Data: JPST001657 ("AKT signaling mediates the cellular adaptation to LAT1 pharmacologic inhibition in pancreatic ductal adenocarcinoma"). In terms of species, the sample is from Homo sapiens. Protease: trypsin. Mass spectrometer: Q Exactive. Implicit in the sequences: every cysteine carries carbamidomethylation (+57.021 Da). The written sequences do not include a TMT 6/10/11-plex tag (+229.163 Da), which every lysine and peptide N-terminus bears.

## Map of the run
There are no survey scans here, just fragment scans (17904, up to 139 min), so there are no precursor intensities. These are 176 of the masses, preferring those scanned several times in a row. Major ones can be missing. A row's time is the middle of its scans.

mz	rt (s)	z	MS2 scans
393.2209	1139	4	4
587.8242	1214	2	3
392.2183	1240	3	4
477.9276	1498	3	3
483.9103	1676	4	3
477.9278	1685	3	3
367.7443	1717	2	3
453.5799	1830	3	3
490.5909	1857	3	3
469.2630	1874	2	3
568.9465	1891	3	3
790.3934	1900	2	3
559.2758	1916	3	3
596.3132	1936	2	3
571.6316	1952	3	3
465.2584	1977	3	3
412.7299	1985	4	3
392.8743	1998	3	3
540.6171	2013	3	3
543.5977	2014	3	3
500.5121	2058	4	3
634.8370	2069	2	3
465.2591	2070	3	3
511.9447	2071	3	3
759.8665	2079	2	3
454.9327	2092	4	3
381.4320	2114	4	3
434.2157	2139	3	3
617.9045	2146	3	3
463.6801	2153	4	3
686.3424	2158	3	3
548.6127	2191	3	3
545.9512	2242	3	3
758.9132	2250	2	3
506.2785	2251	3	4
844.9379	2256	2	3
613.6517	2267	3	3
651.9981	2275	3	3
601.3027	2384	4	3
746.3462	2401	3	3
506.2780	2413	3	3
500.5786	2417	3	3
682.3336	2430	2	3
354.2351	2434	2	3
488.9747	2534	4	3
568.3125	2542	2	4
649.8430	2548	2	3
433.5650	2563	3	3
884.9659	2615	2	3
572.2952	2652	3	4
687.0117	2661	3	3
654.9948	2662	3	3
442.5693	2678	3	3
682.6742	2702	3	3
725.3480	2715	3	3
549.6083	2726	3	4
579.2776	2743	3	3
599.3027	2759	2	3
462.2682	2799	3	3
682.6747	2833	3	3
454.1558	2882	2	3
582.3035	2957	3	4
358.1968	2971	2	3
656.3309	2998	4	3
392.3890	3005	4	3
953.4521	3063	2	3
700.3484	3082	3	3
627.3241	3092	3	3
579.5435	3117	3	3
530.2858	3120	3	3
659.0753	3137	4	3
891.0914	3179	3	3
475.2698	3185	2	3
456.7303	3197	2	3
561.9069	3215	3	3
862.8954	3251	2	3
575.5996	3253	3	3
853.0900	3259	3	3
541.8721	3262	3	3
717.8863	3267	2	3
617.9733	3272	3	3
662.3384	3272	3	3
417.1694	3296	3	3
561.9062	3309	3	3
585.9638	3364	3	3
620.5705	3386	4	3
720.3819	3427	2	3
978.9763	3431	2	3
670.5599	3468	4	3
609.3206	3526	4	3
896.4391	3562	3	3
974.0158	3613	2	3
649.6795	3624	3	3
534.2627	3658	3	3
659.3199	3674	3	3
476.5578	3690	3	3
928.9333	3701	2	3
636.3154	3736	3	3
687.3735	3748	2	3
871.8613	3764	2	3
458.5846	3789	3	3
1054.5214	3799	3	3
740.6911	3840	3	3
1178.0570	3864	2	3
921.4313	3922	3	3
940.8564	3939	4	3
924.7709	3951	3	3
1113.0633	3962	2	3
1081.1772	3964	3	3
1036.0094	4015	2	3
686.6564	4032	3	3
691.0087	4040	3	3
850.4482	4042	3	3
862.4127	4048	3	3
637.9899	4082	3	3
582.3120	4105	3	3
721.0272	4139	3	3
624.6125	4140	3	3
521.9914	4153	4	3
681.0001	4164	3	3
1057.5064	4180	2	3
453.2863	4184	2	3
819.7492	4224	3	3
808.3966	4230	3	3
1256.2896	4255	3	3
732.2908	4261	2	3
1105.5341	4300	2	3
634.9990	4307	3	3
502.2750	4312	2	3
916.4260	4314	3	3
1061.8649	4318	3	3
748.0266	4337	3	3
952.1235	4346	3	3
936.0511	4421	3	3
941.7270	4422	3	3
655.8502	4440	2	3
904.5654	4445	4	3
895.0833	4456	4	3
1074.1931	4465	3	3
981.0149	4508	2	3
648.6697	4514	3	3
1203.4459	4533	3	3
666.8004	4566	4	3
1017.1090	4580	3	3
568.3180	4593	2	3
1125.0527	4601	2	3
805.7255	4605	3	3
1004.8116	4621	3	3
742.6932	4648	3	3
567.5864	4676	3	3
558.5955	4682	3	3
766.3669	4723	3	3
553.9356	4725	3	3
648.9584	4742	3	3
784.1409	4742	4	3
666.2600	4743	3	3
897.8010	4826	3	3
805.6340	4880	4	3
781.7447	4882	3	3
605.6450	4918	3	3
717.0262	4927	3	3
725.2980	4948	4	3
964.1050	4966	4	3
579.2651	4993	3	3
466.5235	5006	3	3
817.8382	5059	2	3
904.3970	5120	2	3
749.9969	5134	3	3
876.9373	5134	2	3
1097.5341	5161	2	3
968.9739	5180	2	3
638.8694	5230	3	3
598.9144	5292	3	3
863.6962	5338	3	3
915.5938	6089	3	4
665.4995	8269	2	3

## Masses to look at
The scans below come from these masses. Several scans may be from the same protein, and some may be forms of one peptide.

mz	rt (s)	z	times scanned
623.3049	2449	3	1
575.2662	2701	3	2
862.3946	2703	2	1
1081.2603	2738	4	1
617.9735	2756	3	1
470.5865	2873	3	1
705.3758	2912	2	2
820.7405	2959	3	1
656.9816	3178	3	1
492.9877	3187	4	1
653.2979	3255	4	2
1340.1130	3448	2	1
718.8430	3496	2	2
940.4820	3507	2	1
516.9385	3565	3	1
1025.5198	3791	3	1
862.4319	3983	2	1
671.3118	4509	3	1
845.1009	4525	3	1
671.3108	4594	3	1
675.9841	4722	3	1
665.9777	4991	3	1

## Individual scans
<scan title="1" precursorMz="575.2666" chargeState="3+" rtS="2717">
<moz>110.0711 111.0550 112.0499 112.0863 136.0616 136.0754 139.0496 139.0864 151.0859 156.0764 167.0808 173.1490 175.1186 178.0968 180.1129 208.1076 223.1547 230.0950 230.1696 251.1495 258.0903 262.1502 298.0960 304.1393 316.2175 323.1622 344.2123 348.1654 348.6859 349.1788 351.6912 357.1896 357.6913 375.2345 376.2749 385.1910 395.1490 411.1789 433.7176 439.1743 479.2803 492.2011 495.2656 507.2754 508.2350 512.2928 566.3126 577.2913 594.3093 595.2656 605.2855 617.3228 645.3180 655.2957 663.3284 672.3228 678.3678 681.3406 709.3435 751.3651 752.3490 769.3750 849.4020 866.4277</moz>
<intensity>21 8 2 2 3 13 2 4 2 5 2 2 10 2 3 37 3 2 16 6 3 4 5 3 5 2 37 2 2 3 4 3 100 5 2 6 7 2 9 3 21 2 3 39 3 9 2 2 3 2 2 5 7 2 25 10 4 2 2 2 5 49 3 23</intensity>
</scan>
Leading candidate: NYSS[Phospho]PPPCHLSR - secure, 98%
From: Transcriptional repressor NF-X1 (NFX1, Q12986)
Peak assignments: imm(H) (110.07); imm(R-NH3) (112.09); imm(Y) (136.08); y1 (175.12); internal HL-CO (223.15); internal PC-CO (230.10); whole tag (230.17); internal HL (251.15); internal PC (258.09); y2 (262.15); internal CH (298.10); a1 (316.22); b1 (344.21); y3 (375.23); y6++ (385.19); internal PCH (395.15); internal CHL (411.18); y7++ (433.72); a2 (479.28); internal PPCH (492.20); y4-NH3 (495.27); b2 (507.28); internal PCHL (508.24); y4 (512.29); a3 (566.31); b3 (594.31); internal PCHLS (595.27); internal PPCHL (605.29); y5-NH3 (655.30); b4-H3PO4 (663.33); y5 (672.32); y6-H2O (751.37); y6-NH3 (752.35); y6 (769.38); y7-NH3 (849.40); y7 (866.43)

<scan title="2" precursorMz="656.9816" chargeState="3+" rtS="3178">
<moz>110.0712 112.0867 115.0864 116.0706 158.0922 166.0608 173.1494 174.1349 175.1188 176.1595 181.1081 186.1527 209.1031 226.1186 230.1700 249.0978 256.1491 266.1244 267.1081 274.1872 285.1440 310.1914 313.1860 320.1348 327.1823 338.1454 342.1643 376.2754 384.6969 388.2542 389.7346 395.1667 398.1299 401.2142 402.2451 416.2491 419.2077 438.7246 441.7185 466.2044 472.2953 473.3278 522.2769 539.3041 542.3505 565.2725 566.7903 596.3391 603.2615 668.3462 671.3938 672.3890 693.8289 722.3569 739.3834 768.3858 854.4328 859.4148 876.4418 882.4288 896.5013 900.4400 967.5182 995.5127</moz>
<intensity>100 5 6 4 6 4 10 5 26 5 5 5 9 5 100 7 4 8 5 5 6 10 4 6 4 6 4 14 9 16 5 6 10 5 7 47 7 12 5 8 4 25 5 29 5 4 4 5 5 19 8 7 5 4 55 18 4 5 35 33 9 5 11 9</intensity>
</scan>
Leading candidate: WPT[Phospho]GDNIHAEHQVR - secure, 99%
From: Pumilio homolog 1 (PUM1, Q14671)
Peak assignments: imm(H) (110.07); imm(R-NH3) (112.09); y1-NH3 (158.09); y1 (175.12); internal HA-CO (181.11); internal HA (209.10); whole tag (230.17); internal EH-H2O (249.10); internal HQ (266.12); internal EH (267.11); y2 (274.19); internal HAE-H2O (320.13); internal HAE (338.15); a1 (388.25); internal EHQ (395.17); y3 (402.25); b1 (416.25); y7++ (438.72); internal AEHQ (466.20); y4-NH3 (522.28); y4 (539.30); b8-H3PO4++ (566.79); b3-H3PO4 (596.34); y5 (668.35); y6-NH3 (722.36); y6 (739.38); b5-H3PO4 (768.39); y7-NH3 (859.41); y7 (876.44); b6-H3PO4 (882.43); b7-H3PO4 (995.51)

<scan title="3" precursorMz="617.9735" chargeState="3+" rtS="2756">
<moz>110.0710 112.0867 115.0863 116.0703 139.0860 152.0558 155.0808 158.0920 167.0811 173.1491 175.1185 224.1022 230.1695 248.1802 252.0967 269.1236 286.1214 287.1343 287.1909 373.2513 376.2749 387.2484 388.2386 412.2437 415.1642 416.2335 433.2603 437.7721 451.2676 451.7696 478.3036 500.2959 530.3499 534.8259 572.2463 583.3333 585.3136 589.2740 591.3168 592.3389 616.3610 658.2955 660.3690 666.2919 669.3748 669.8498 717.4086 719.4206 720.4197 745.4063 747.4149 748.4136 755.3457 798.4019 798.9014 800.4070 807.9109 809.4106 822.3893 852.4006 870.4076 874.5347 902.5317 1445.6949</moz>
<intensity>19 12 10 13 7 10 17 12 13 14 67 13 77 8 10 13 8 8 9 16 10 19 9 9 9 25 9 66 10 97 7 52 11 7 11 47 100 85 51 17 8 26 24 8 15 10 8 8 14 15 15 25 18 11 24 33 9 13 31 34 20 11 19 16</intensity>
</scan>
Leading candidate: GEKEPPS[Phospho]PGMER - secure, 99%
From: Ribosomal RNA processing protein 1 homolog A (RRP1, P56182)
Peak assignments: imm(R-NH3) (112.09); internal PG (155.08); y1-NH3 (158.09); y1 (175.12); whole tag (230.17); internal PGM (286.12); y2-NH3 (287.13); b1 (287.19); b3++ (387.25); a2 (388.24); internal PGME (415.16); b2 (416.23); b4++ (451.77); b5++ (500.30); y5-NH3 (572.25); b7-H3PO4++ (583.33); p-H3PO4+++ (585.31); y5 (589.27); y6-H3PO4 (658.30); b9-H3PO4++ (660.37); y10-H3PO4++ (669.85); y7-H3PO4 (755.35); y8-H3PO4 (852.40); a4 (874.53); b4 (902.53)

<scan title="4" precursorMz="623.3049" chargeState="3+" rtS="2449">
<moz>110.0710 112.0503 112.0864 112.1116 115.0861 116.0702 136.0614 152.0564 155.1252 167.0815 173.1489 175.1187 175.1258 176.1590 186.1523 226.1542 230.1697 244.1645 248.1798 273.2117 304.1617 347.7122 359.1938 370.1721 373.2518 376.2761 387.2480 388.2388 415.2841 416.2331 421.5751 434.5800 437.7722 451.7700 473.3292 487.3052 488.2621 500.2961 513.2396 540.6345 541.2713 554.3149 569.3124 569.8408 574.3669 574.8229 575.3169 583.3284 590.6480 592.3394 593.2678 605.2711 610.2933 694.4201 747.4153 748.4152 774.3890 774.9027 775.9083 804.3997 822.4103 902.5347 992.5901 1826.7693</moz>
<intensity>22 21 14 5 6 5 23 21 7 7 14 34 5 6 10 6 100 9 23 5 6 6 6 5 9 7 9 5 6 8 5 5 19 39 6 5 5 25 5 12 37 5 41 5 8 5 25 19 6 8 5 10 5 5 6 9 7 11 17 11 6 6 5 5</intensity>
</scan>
Relative to scan 3, this peptide measures about 15.99 Da heavier. The peaks in common include scan 3's b2, b3++, b4, b4++, b5++ and y1. Shifted by that mass: scan 3's y5 to 605.27.
Leading candidate: GEKEPPS[Phospho]PGM[Oxidation]ER - secure, 99%
From: Ribosomal RNA processing protein 1 homolog A (RRP1, P56182)
Peak assignments: imm(R-NH3) (112.09); y1 (175.12); whole tag (230.17); y2 (304.16); b3++ (387.25); a2 (388.24); b2 (416.23); b4++ (451.77); b5++ (500.30); y5-CH4SO (541.27); b7-H3PO4++ (583.33); p-H3PO4+++ (590.65); y5 (605.27); b4 (902.53)

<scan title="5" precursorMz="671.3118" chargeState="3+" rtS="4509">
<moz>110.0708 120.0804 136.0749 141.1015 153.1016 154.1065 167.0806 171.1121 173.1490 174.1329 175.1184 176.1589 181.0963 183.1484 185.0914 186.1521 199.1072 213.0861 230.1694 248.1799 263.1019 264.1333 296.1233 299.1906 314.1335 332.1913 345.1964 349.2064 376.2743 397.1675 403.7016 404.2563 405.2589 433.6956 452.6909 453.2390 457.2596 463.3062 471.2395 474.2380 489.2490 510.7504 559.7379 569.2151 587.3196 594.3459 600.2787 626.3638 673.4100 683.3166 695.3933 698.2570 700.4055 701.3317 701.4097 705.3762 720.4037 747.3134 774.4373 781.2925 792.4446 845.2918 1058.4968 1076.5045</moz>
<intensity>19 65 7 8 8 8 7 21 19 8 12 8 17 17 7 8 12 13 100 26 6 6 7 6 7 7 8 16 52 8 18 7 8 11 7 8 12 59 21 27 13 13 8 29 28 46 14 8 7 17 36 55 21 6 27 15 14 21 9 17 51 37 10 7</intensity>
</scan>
Leading candidate: S[Phospho]GDEM[Oxidation]IFDPTMSK - secure, 99%
From: Eukaryotic translation initiation factor 2 subunit 2 (EIF2S2, P20042)
Peak assignments: imm(F) (120.08); internal PT-CO (171.11); internal PT-H2O (181.10); internal DP-CO (185.09); internal PT (199.11); internal DP (213.09); whole tag (230.17); internal FD (263.10); internal DPT-H2O (296.12); internal DPT (314.13); y1 (376.27); b1 (397.17); y2 (463.31); b3-H3PO4 (471.24); b3 (569.22); y3 (594.35); b4-H3PO4 (600.28); y4 (695.39); b4 (698.26); b5-H3PO4 (747.31); y5-H2O (774.44); b5-CH4SO (781.29); y5 (792.44); b5 (845.29)

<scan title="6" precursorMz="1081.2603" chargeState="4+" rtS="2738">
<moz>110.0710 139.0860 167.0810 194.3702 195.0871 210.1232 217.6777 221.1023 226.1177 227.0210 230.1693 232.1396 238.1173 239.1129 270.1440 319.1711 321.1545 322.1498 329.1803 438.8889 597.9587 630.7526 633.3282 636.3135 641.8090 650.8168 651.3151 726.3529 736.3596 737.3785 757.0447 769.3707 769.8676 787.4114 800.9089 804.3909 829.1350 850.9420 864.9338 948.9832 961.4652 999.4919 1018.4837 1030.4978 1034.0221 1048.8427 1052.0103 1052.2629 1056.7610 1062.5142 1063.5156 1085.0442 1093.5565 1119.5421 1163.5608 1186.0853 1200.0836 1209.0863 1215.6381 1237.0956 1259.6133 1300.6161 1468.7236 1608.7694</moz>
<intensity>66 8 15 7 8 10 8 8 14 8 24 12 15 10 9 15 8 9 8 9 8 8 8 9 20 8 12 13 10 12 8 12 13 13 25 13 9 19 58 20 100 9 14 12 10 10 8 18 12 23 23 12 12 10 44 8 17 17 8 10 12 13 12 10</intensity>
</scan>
Leading candidate: TQSEESRPQSLQQPATSTTETPAS[Phospho]PAHTTPQTQSTSGR selected as M+2 - probable, 85% / something unlisted - outside chance, 15%
From: Cyclic AMP-dependent transcription factor ATF-2 (ATF2, P15336)
Peak assignments: imm(H) (110.07); internal HT-H2O (221.10); internal PQ (226.12); whole tag (230.17); y2 (232.14); internal HT (239.11); internal PAT (270.14); y3 (319.17); internal QSL (329.18); y12-H2O++ (641.81); y12++ (650.82); y12++ isotope (651.32); y14-NH3++ (726.35); y7 (736.36); y15-H3PO4++ (769.37); y15-H3PO4++ isotope (769.87); b12++ (800.91); b5 (804.39); b13++ (864.93); b15++ (948.98); y9 (961.47); b16++ (999.49); b7-NH3 (1030.50); b17-H2O++ (1034.02); y10 (1062.51); y10 isotope (1063.52); b18-NH3++ (1085.04); b18++ (1093.56); y11 (1163.56); b20-NH3++ (1200.08); y12 (1300.62); y14 (1468.72); y16-H3PO4 (1608.77)

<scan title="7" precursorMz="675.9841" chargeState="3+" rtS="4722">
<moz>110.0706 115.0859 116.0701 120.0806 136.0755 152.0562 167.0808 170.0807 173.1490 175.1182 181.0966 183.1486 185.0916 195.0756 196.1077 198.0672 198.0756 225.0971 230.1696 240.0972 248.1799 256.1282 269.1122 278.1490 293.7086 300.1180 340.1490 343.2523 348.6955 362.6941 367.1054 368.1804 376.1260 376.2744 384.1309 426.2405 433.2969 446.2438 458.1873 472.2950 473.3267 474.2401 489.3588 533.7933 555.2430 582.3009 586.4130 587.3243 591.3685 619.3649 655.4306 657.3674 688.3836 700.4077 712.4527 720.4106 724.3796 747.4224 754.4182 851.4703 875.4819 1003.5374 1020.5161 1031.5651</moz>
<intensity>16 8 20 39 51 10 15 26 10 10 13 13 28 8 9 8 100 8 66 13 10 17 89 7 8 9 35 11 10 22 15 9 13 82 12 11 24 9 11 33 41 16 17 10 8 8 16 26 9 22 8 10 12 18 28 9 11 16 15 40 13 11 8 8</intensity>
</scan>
Leading candidate: LEFQQQLGEAPSDAS[Phospho]P - probable, 90% / LEFQQQLGEAPS[Phospho]DASP - outside chance, 5%
From: Bublin coiled-coil protein (BBLN, Q9BUW7)
Peak assignments for the first candidate: y1 (116.07); imm(F) (120.08); y2-H3PO4 (185.09); whole tag (230.17); y3-H3PO4 (256.13); b1 (343.25); y5-H3PO4 (458.19); b2 (472.30); y6-H3PO4 (555.24); a3 (591.37); b3 (619.36); b4 (747.42); b5 (875.48); b6 (1003.54)

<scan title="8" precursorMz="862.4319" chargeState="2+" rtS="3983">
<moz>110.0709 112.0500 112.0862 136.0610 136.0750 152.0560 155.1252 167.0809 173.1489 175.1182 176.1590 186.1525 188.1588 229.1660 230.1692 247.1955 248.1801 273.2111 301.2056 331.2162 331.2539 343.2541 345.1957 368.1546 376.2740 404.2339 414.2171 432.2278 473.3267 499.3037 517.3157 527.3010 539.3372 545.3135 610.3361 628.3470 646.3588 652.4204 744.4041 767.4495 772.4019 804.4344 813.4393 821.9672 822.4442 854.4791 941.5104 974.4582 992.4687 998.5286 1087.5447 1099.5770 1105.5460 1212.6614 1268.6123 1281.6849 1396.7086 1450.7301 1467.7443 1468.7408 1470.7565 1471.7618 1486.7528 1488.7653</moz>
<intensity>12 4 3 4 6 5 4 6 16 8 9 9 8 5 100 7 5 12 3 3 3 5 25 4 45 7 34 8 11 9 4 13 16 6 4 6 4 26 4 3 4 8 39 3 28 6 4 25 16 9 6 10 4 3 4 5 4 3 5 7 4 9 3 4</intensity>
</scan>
Leading candidate: DS[Phospho]LTGSSDLYK - favoured, 80% / DSLT[Phospho]GSSDLYK - outside chance, 20%
From: Pumilio homolog 1 (PUM1, Q14671)
Peak assignments for the first candidate: imm(Y) (136.08); whole tag (230.17); b1 (345.20); y1 (376.27); b2-H3PO4 (414.22); b3-H3PO4 (527.30); y2 (539.34); b4-H3PO4 (628.35); y3 (652.42); y4 (767.45); b6-H3PO4 (772.40); p-H3PO4++ (813.44); y5 (854.48); y6 (941.51); b8-H3PO4 (974.46); y7 (998.53); b9-H3PO4 (1087.54); y8 (1099.58); y9 (1212.66); y10-H3PO4 (1281.68)

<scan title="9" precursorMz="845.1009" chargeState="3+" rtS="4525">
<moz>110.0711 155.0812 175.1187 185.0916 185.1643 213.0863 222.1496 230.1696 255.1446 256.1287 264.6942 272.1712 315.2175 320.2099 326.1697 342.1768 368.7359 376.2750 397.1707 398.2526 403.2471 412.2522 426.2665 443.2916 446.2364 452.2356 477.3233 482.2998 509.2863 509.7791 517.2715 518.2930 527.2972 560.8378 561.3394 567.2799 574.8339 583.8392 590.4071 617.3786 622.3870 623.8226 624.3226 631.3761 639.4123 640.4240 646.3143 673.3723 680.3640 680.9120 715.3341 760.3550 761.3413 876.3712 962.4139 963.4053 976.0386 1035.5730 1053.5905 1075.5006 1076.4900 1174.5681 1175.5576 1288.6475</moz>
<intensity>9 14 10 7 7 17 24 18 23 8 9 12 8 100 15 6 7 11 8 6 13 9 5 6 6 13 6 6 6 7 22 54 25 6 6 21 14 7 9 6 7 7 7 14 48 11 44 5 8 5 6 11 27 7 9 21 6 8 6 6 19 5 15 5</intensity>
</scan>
Leading candidate: GRLT[Phospho]PSPDIIVLSDNEASSPR - secure, 99%
From: Transcriptional repressor p66-beta (GATAD2B, Q8WXI9)
Peak assignments: y1 (175.12); internal PS (185.09); internal PD (213.09); b2++ (222.15); whole tag (230.17); y2-NH3 (255.14); y2 (272.17); b4-H3PO4++ (320.21); internal PDI (326.17); y3-NH3 (342.18); b5-H3PO4++ (368.74); internal PSPD (397.17); b6-H3PO4++ (412.25); b2-NH3 (426.27); b2 (443.29); y4 (446.24); b6-H2O++ (452.24); y5 (517.27); b8-H3PO4++ (518.29); b8++ (567.28); b9-H3PO4++ (574.83); b9++ (623.82); b9++ isotope (624.32); b10-H3PO4++ (631.38); b4-H3PO4 (639.41); y6 (646.31); b10++ (680.36); b11-H3PO4++ (680.91); y7 (760.36); y9 (962.41); b8-H3PO4 (1035.57); y10 (1075.50); y11 (1174.57)

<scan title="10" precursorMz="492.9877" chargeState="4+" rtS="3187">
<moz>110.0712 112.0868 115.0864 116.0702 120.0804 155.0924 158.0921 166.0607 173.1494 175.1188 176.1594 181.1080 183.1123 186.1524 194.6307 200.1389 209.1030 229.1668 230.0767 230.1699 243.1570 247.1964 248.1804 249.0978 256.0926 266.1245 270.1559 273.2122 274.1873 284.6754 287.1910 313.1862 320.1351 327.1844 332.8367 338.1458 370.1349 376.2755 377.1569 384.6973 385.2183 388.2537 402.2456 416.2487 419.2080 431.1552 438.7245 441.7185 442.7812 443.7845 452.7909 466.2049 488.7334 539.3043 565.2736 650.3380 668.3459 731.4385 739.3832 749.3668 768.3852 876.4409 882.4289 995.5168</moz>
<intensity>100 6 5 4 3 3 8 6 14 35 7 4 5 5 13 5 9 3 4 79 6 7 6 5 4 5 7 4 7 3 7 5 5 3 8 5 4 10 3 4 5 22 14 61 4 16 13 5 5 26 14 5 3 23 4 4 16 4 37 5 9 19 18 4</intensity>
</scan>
The same neutral mass as scan 2, in a different charge state and at about the same time. The peaks in common include scan 2's y1, y2, y3, y4, y5, y6, y7 and y7++.
Leading candidate: WPT[Phospho]GDNIHAEHQVR - secure, 99%
From: Pumilio homolog 1 (PUM1, Q14671)
Peak assignments: imm(H) (110.07); imm(R-NH3) (112.09); y1-NH3 (158.09); y1 (175.12); internal HA-CO (181.11); internal HA (209.10); internal DN (230.08); whole tag (230.17); internal HQ (266.12); y4++ (270.16); y2 (274.19); internal HAE-H2O (320.14); internal HAE (338.15); y3-NH3 (385.22); a1 (388.25); y3 (402.25); b1 (416.25); y7++ (438.72); internal AEHQ (466.20); p-NH3++++ (488.73); y4 (539.30); y5-H2O (650.34); y5 (668.35); y6 (739.38); b5-H3PO4 (768.39); y7 (876.44); b6-H3PO4 (882.43); b7-H3PO4 (995.52)

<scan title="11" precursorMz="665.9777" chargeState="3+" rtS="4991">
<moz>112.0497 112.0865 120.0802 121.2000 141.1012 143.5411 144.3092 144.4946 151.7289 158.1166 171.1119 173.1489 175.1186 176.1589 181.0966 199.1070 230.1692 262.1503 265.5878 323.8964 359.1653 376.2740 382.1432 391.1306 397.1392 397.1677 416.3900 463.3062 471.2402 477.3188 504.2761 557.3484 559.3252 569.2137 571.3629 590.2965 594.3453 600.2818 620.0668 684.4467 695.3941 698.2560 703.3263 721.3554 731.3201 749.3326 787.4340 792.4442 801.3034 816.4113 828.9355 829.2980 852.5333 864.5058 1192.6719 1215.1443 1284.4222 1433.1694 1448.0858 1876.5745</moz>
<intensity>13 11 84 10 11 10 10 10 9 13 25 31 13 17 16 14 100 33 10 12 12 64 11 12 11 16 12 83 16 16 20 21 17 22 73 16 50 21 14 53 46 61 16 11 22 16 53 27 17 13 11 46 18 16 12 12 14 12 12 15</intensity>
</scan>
Compared with scan 5, the neutral mass is about 16.00 Da lighter. Recurring here: scan 5's b1, b3, b4, y1, y2, y3, y4 and y5. Shifted by that mass: that scan's b5 to 829.30.
Leading candidate: S[Phospho]GDEMIFDPTMSK - secure, 99%
From: Eukaryotic translation initiation factor 2 subunit 2 (EIF2S2, P20042)
Peak assignments: imm(F) (120.08); whole tag (230.17); y1 (376.27); b1 (397.17); y2 (463.31); b3-H3PO4 (471.24); b3 (569.21); y3 (594.35); b4-H3PO4 (600.28); y4 (695.39); b4 (698.26); b5-H3PO4 (731.32); y5 (792.44); a5 (801.30); b5 (829.30)

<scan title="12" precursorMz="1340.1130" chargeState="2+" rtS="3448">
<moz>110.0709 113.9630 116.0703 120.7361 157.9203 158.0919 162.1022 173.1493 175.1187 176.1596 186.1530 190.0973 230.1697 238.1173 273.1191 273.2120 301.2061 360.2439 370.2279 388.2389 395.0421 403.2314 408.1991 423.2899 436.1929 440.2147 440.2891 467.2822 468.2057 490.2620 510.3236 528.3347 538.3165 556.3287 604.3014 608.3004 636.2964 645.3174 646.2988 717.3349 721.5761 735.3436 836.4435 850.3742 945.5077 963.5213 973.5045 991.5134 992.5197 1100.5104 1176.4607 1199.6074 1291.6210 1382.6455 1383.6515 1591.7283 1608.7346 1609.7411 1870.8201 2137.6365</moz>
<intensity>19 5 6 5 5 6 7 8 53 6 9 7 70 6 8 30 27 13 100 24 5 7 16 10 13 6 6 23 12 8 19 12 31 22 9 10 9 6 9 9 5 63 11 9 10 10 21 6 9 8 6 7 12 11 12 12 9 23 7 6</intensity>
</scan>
Leading candidate: AS[Phospho]PAPGSGHPEGPGAHLDMNSLDR - secure, 99%
From: Mitochondrial import receptor subunit TOM70 (TOMM70, O94826)
Peak assignments: imm(H) (110.07); y1-NH3 (158.09); y1 (175.12); whole tag (230.17); y2-NH3 (273.12); a1 (273.21); b1 (301.21); b2-H3PO4 (370.23); y3 (403.23); internal PGSGH (436.19); a2 (440.21); b3-H3PO4 (467.28); b2 (468.21); y4 (490.26); b4-H3PO4 (538.32); y5 (604.30); a4 (608.30); b4 (636.30); y6-H2O (717.33); y6 (735.34); b8-H3PO4 (836.44); y7 (850.37); b9-H3PO4 (973.50); y9 (1100.51); b11-H3PO4 (1199.61); y13 (1382.65); y13 isotope (1383.65); y15-NH3 (1591.73); y15 (1608.73)

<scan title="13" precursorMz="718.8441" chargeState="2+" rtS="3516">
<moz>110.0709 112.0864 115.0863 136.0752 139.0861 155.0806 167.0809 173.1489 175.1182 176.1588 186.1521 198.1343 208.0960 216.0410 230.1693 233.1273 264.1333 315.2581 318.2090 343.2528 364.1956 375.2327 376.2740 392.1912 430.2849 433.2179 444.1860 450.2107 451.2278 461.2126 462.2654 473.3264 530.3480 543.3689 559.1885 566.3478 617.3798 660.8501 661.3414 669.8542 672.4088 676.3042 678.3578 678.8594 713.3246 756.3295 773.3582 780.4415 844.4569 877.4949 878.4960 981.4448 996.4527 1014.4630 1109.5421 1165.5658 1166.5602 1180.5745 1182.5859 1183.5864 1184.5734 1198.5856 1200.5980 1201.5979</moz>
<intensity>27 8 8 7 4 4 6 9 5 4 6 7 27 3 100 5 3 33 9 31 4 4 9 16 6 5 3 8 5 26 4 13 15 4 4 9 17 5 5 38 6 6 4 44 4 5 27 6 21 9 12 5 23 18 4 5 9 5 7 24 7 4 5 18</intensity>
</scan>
Leading candidate: IPGS[Phospho]PPESMGR - secure, 99%
From: Rab GDP dissociation inhibitor beta (GDI2, P50395)
Peak assignments: imm(R-NH3) (112.09); y1 (175.12); whole tag (230.17); a1 (315.26); b1 (343.25); y4 (450.21); b4-H3PO4 (566.35); p-H3PO4++ (669.85); y6 (676.30); y7-NH3 (756.33); y7 (773.36); y10-H3PO4 (996.45)

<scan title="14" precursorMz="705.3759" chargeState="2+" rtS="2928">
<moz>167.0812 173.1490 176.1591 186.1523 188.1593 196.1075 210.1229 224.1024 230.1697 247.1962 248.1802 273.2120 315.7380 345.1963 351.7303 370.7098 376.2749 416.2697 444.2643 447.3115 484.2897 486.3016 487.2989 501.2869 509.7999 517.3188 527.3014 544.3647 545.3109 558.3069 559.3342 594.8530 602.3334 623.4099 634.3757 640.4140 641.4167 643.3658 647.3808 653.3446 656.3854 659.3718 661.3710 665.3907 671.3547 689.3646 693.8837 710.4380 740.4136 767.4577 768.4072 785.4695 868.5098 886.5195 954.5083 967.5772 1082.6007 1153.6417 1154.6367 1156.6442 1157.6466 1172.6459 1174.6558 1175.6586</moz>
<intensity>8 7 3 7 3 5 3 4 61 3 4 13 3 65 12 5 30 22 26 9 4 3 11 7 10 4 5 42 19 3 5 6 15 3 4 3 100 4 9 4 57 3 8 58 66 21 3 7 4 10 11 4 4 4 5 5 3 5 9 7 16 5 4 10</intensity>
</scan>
Leading candidate: DVTGS[Phospho]PPAK - secure, 99%
From: Zinc finger protein 217 (ZNF217, O75362)
Peak assignments: whole tag (230.17); b1 (345.20); y1 (376.27); a2 (416.27); b2 (444.26); y2 (447.31); y8-H3PO4++ (484.29); a3 (517.32); b3-H2O (527.30); y3 (544.36); b3 (545.31); b4 (602.33); y4-H2O (623.41); y4 (641.42); p-H3PO4++ (656.39); b5-H3PO4 (671.35); y5-H3PO4 (710.44); y6-H3PO4 (767.46); b6-H3PO4 (768.41); y7-H3PO4 (868.51); y8-H3PO4 (967.58)

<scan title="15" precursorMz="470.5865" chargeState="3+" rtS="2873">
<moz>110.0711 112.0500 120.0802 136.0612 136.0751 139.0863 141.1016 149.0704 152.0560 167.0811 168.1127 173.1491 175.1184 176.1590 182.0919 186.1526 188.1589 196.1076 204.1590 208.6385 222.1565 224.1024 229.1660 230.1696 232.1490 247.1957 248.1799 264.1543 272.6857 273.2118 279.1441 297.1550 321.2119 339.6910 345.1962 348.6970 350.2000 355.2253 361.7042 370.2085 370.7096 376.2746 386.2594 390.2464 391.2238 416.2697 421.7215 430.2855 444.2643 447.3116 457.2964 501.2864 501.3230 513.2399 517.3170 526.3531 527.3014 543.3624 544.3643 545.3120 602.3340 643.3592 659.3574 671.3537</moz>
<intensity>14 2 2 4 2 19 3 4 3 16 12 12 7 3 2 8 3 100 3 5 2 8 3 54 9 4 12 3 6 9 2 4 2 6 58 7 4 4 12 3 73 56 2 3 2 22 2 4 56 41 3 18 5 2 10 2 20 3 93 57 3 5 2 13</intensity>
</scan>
Same neutral mass as scan 14, at another charge. Recurring here: that scan's b1, b2, b3, b4, y1, y2 and y3.
Leading candidate: DVTGS[Phospho]PPAK - secure, 99%
From: Zinc finger protein 217 (ZNF217, O75362)
Peak assignments: whole tag (230.17); y3++ (272.69); y4++ (321.21); b1 (345.20); y1 (376.27); a2 (416.27); y2-NH3 (430.29); b2 (444.26); y2 (447.31); a3 (517.32); y3-H2O (526.35); b3-H2O (527.30); y3 (544.36); b3 (545.31); b4 (602.33); b5-H3PO4 (671.35)

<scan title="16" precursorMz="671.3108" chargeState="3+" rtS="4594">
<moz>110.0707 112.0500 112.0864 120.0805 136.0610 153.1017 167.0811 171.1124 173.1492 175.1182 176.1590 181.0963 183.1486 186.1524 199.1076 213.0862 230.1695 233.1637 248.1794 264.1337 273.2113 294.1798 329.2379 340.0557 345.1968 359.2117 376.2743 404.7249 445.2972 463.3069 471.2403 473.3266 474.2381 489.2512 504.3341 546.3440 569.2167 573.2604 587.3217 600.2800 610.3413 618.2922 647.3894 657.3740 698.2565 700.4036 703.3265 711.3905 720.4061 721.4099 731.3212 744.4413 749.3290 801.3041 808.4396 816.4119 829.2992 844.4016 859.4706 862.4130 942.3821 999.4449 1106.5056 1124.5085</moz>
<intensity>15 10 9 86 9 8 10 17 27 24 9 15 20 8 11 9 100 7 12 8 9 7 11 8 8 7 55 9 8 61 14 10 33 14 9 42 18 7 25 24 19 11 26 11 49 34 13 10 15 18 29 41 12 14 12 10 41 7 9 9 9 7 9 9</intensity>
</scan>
The same precursor as scan 5. A modification may sit on another residue here, which would move the fragments between the two sites. Shared peaks include scan 5's b3, b4, y1 and y2.
Leading candidate: S[Phospho]GDEMIFDPTM[Oxidation]SK - secure, 99%
From: Eukaryotic translation initiation factor 2 subunit 2 (EIF2S2, P20042)
Peak assignments: imm(F) (120.08); whole tag (230.17); y1 (376.27); y5++ (404.72); y2-H2O (445.30); y2 (463.31); b3-H3PO4 (471.24); y3-CH4SO (546.34); b3 (569.22); b4-H3PO4 (600.28); y3 (610.34); y4-CH4SO (647.39); b4 (698.26); y4 (711.39); b5-H3PO4 (731.32); y5-CH4SO (744.44); a5 (801.30); y5 (808.44); b5 (829.30); b6-H3PO4 (844.40); y6-CH4SO (859.47); b6 (942.38); b8-H3PO4 (1106.51)

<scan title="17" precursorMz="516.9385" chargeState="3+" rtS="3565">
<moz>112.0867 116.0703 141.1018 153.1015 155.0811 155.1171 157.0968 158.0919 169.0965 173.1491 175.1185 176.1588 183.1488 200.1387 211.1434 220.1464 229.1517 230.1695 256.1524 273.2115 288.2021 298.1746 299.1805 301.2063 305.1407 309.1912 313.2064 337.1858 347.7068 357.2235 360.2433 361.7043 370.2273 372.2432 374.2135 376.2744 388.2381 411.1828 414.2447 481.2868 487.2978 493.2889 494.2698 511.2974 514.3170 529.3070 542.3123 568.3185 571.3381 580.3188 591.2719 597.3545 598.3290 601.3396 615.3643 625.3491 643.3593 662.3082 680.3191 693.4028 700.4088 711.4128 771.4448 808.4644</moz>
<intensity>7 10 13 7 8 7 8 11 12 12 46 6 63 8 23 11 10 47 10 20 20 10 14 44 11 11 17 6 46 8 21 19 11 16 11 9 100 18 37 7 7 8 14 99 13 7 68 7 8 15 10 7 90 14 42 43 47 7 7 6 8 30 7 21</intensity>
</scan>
Leading candidate: ASPGTPLSPGS[Phospho]LR - secure, 98%
From: Solute carrier organic anion transporter family member 4A1 (SLCO4A1, Q96BD0)
Peak assignments: imm(R-NH3) (112.09); internal PG (155.08); y1-NH3 (158.09); y1 (175.12); internal PL-CO (183.15); internal PL (211.14); whole tag (230.17); y5-H3PO4++ (256.15); a1 (273.21); y2 (288.20); internal PLS (298.17); b1 (301.21); y5++ (305.14); y3-H3PO4 (357.22); a2 (360.24); b2-H2O (370.23); b2 (388.24); y4-H3PO4 (414.24); y5-H3PO4 (511.30); a4 (514.32); b4 (542.31); y6-H3PO4 (598.33); a5 (615.36); b5-H2O (625.35); b5 (643.36); y7-H3PO4 (711.41); y8-H3PO4 (808.46)

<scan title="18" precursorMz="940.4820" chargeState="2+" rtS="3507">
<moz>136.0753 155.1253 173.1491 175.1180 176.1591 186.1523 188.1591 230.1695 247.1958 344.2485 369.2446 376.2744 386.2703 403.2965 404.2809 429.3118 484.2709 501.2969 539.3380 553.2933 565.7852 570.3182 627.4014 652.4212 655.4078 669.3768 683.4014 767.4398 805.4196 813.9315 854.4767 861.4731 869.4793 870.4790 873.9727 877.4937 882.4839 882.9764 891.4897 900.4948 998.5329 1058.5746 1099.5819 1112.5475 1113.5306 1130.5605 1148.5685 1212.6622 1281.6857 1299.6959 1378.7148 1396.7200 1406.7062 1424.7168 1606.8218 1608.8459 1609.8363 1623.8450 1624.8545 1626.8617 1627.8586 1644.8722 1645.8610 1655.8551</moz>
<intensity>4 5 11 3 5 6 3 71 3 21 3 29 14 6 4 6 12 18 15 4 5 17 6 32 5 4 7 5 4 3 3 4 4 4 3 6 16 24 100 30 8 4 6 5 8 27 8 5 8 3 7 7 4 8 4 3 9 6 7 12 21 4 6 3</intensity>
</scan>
Leading candidate: RDS[Phospho]LTGSSDLYK - secure, 99%
From: Pumilio homolog 1 (PUM1, Q14671)
Peak assignments: imm(Y) (136.08); whole tag (230.17); y1 (376.27); b1 (386.27); b2-NH3 (484.27); b2 (501.30); y2 (539.34); b9-H3PO4++ (565.79); b3-H3PO4 (570.32); y3 (652.42); b4-H3PO4 (683.40); y5 (854.48); p-H3PO4++ (891.49); y7 (998.53); y8 (1099.58); b9-H3PO4 (1130.56); y9 (1212.66); y10-H3PO4 (1281.69); y11-H3PO4 (1396.72); b11-H3PO4 (1406.71)

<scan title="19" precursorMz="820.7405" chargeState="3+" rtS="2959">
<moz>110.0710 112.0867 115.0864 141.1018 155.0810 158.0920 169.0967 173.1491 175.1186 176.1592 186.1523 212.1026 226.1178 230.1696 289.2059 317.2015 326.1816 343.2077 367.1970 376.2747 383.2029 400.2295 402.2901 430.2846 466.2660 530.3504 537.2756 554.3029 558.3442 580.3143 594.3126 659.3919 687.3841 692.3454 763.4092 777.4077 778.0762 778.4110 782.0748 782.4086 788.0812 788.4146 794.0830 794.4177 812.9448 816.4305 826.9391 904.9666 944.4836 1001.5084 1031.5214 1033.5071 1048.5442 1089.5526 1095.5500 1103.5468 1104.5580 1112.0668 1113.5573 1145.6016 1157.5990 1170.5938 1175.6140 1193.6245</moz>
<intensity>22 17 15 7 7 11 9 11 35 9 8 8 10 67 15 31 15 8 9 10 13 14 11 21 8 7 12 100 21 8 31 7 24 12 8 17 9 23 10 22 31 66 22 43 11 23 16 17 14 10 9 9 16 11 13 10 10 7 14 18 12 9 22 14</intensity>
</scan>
Leading candidate: SLQEEQSRPPTAVSS[Phospho]PGGPAR - probable, 90% / SLQEEQSRPPTAVS[Phospho]SPGGPAR - outside chance, 10%
From: Kanadaptin (SLC4A1AP, Q9BWU0)
Peak assignments for the first candidate: imm(R-NH3) (112.09); internal PA-CO (141.10); internal PG (155.08); y1-NH3 (158.09); internal PA (169.10); y1 (175.12); internal PGG (212.10); internal GPA (226.12); whole tag (230.17); a1 (289.21); b1 (317.20); y3-NH3 (326.18); y3 (343.21); internal PPTA (367.20); y4-NH3 (383.20); y4 (400.23); a2 (402.29); b2 (430.28); internal PPTAV (466.27); a3 (530.35); y6-NH3 (537.28); y6 (554.30); b3 (558.34); b8++ (594.31); a4 (659.39); b4 (687.38); b12++ (777.41); p-H3PO4+++ (788.08); p-H3PO4+++ isotope (788.41); b5 (816.43); b13++ (826.94); b15-H3PO4++ (904.97); b6 (944.48); b7 (1031.52); b8-NH3 (1170.59); y13-H3PO4 (1175.61)

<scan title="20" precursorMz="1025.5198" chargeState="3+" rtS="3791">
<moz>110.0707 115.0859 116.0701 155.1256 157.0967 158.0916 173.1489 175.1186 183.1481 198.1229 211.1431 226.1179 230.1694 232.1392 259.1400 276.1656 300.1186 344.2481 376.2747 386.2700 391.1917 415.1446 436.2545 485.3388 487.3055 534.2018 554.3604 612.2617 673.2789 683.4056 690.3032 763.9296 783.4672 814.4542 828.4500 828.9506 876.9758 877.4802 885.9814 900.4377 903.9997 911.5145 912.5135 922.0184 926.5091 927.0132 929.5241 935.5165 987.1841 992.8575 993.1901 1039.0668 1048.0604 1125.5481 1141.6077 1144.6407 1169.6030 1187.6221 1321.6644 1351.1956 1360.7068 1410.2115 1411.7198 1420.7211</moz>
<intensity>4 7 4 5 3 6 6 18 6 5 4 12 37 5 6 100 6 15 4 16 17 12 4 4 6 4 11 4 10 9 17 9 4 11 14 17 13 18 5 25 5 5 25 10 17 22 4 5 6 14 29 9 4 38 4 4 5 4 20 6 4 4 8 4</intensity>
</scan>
Leading candidate: RVS[Phospho]EVEEEKEPVPQPLPSDDTR - secure, 99%
From: U4/U6.U5 tri-snRNP-associated protein 1 (SART1, O43290)
Peak assignments: y1-NH3 (158.09); y1 (175.12); internal PL-CO (183.15); internal PQ-CO (198.12); internal PL (211.14); internal PQ (226.12); whole tag (230.17); y2-NH3 (259.14); y2 (276.17); internal PSD (300.12); b1 (386.27); y3 (391.19); internal PSDD (415.14); internal PQPL (436.25); b2 (485.34); internal EK (487.31); b3-H3PO4 (554.36); y6-NH3 (673.28); b4-H3PO4 (683.41); y6 (690.30); b9-H3PO4++ (763.93); b10-H3PO4++ (828.45); b10-H3PO4++ isotope (828.95); b11-H3PO4++ (876.98); b11-H3PO4++ isotope (877.48); y8 (900.44); b6-H3PO4 (911.51); b12-H3PO4++ (926.51); b12-H3PO4++ isotope (927.01); p-H3PO4+++ (992.86); p-H3PO4+++ isotope (993.19); b14-H3PO4++ (1039.07); y10 (1125.55); b8-H3PO4 (1169.60); y12 (1321.66); b20-H3PO4++ (1351.20)

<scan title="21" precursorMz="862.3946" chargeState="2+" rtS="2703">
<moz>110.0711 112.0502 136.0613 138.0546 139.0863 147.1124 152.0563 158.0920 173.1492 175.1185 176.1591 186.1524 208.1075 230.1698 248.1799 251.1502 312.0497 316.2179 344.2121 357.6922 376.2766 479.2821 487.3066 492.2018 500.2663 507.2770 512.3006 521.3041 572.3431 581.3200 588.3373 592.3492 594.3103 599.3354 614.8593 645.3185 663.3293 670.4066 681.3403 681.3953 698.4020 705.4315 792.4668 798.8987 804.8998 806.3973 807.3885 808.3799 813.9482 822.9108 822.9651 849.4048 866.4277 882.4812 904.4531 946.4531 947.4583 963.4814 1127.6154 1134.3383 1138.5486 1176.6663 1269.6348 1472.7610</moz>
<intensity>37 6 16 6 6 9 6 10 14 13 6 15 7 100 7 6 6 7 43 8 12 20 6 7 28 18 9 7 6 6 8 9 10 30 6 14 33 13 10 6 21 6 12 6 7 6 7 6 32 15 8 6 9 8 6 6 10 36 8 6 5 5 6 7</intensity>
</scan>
The same neutral mass as scan 1, at another charge and at about the same time. The peaks in common include that scan's b1, b2, b3, y1 and y7.
Leading candidate: NYSS[Phospho]PPPCHLSR - secure, 99%
From: Transcriptional repressor NF-X1 (NFX1, Q12986)
Peak assignments: imm(H) (110.07); y1-NH3 (158.09); y1 (175.12); whole tag (230.17); a1 (316.22); b1 (344.21); a2 (479.28); internal PPCH (492.20); b2 (507.28); b3 (594.31); b4-H3PO4 (663.33); y7-NH3 (849.40); y7 (866.43); y8-NH3 (946.45); y8 (963.48)

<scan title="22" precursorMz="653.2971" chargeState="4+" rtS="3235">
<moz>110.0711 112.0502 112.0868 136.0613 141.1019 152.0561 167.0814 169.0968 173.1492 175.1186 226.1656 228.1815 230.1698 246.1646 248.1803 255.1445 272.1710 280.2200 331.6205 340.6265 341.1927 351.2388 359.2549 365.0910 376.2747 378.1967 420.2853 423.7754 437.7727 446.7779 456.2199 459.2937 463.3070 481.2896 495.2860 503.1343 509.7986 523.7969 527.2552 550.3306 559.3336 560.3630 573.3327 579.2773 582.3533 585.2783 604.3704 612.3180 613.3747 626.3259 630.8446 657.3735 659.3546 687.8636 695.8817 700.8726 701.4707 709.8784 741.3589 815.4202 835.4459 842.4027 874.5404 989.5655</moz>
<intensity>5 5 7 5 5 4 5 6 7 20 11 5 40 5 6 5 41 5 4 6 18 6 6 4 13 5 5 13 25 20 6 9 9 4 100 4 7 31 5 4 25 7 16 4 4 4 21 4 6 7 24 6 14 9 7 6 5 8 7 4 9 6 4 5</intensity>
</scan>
Leading candidate: unknown

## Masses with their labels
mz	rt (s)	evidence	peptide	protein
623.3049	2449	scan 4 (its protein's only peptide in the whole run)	GEKEPPS[Phospho]PGM[Oxidation]ER	RRP1 (rests on one peptide)
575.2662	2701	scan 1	NYSS[Phospho]PPPCHLSR	NFX1
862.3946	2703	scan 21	NYSS[Phospho]PPPCHLSR	NFX1
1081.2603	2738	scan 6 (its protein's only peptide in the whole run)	TQSEESRPQSLQQPATSTTETPAS[Phospho]PAHTTPQTQSTSGR selected as M+2	ATF2 (rests on one peptide)
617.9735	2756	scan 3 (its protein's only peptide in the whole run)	GEKEPPS[Phospho]PGMER	RRP1 (rests on one peptide)
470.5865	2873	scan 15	DVTGS[Phospho]PPAK	ZNF217
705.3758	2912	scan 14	DVTGS[Phospho]PPAK	ZNF217
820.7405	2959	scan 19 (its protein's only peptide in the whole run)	SLQEEQSRPPTAVSS[Phospho]PGGPAR (site uncertain)	SLC4A1AP (rests on one peptide)
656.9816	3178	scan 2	WPT[Phospho]GDNIHAEHQVR	PUM1
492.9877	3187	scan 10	WPT[Phospho]GDNIHAEHQVR	PUM1
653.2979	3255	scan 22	no label	-
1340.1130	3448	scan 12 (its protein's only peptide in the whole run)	AS[Phospho]PAPGSGHPEGPGAHLDMNSLDR	TOMM70 (rests on one peptide)
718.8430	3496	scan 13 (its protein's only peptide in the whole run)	IPGS[Phospho]PPESMGR	GDI2 (rests on one peptide)
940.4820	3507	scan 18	RDS[Phospho]LTGSSDLYK	PUM1
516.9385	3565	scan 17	ASPGTPLSPGS[Phospho]LR	SLCO4A1
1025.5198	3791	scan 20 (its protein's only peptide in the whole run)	RVS[Phospho]EVEEEKEPVPQPLPSDDTR	SART1 (rests on one peptide)
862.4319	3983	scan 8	DS[Phospho]LTGSSDLYK (site uncertain)	PUM1
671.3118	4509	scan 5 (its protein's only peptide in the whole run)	S[Phospho]GDEM[Oxidation]IFDPTMSK	EIF2S2 (rests on one peptide)
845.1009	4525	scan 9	GRLT[Phospho]PSPDIIVLSDNEASSPR	GATAD2B
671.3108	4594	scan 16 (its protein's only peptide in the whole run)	S[Phospho]GDEMIFDPTM[Oxidation]SK	EIF2S2 (rests on one peptide)
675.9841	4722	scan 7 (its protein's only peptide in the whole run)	LEFQQQLGEAPSDAS[Phospho]P (site uncertain)	BBLN (rests on one peptide)
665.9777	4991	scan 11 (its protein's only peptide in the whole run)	S[Phospho]GDEMIFDPTMSK	EIF2S2 (rests on one peptide)

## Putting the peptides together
- Scans 2, 8, 10 and 18: 3 peptides of Pumilio homolog 1 (PUM1, Q14671). These scans cover residues 110-123 and 707-718 of its 1186 residues.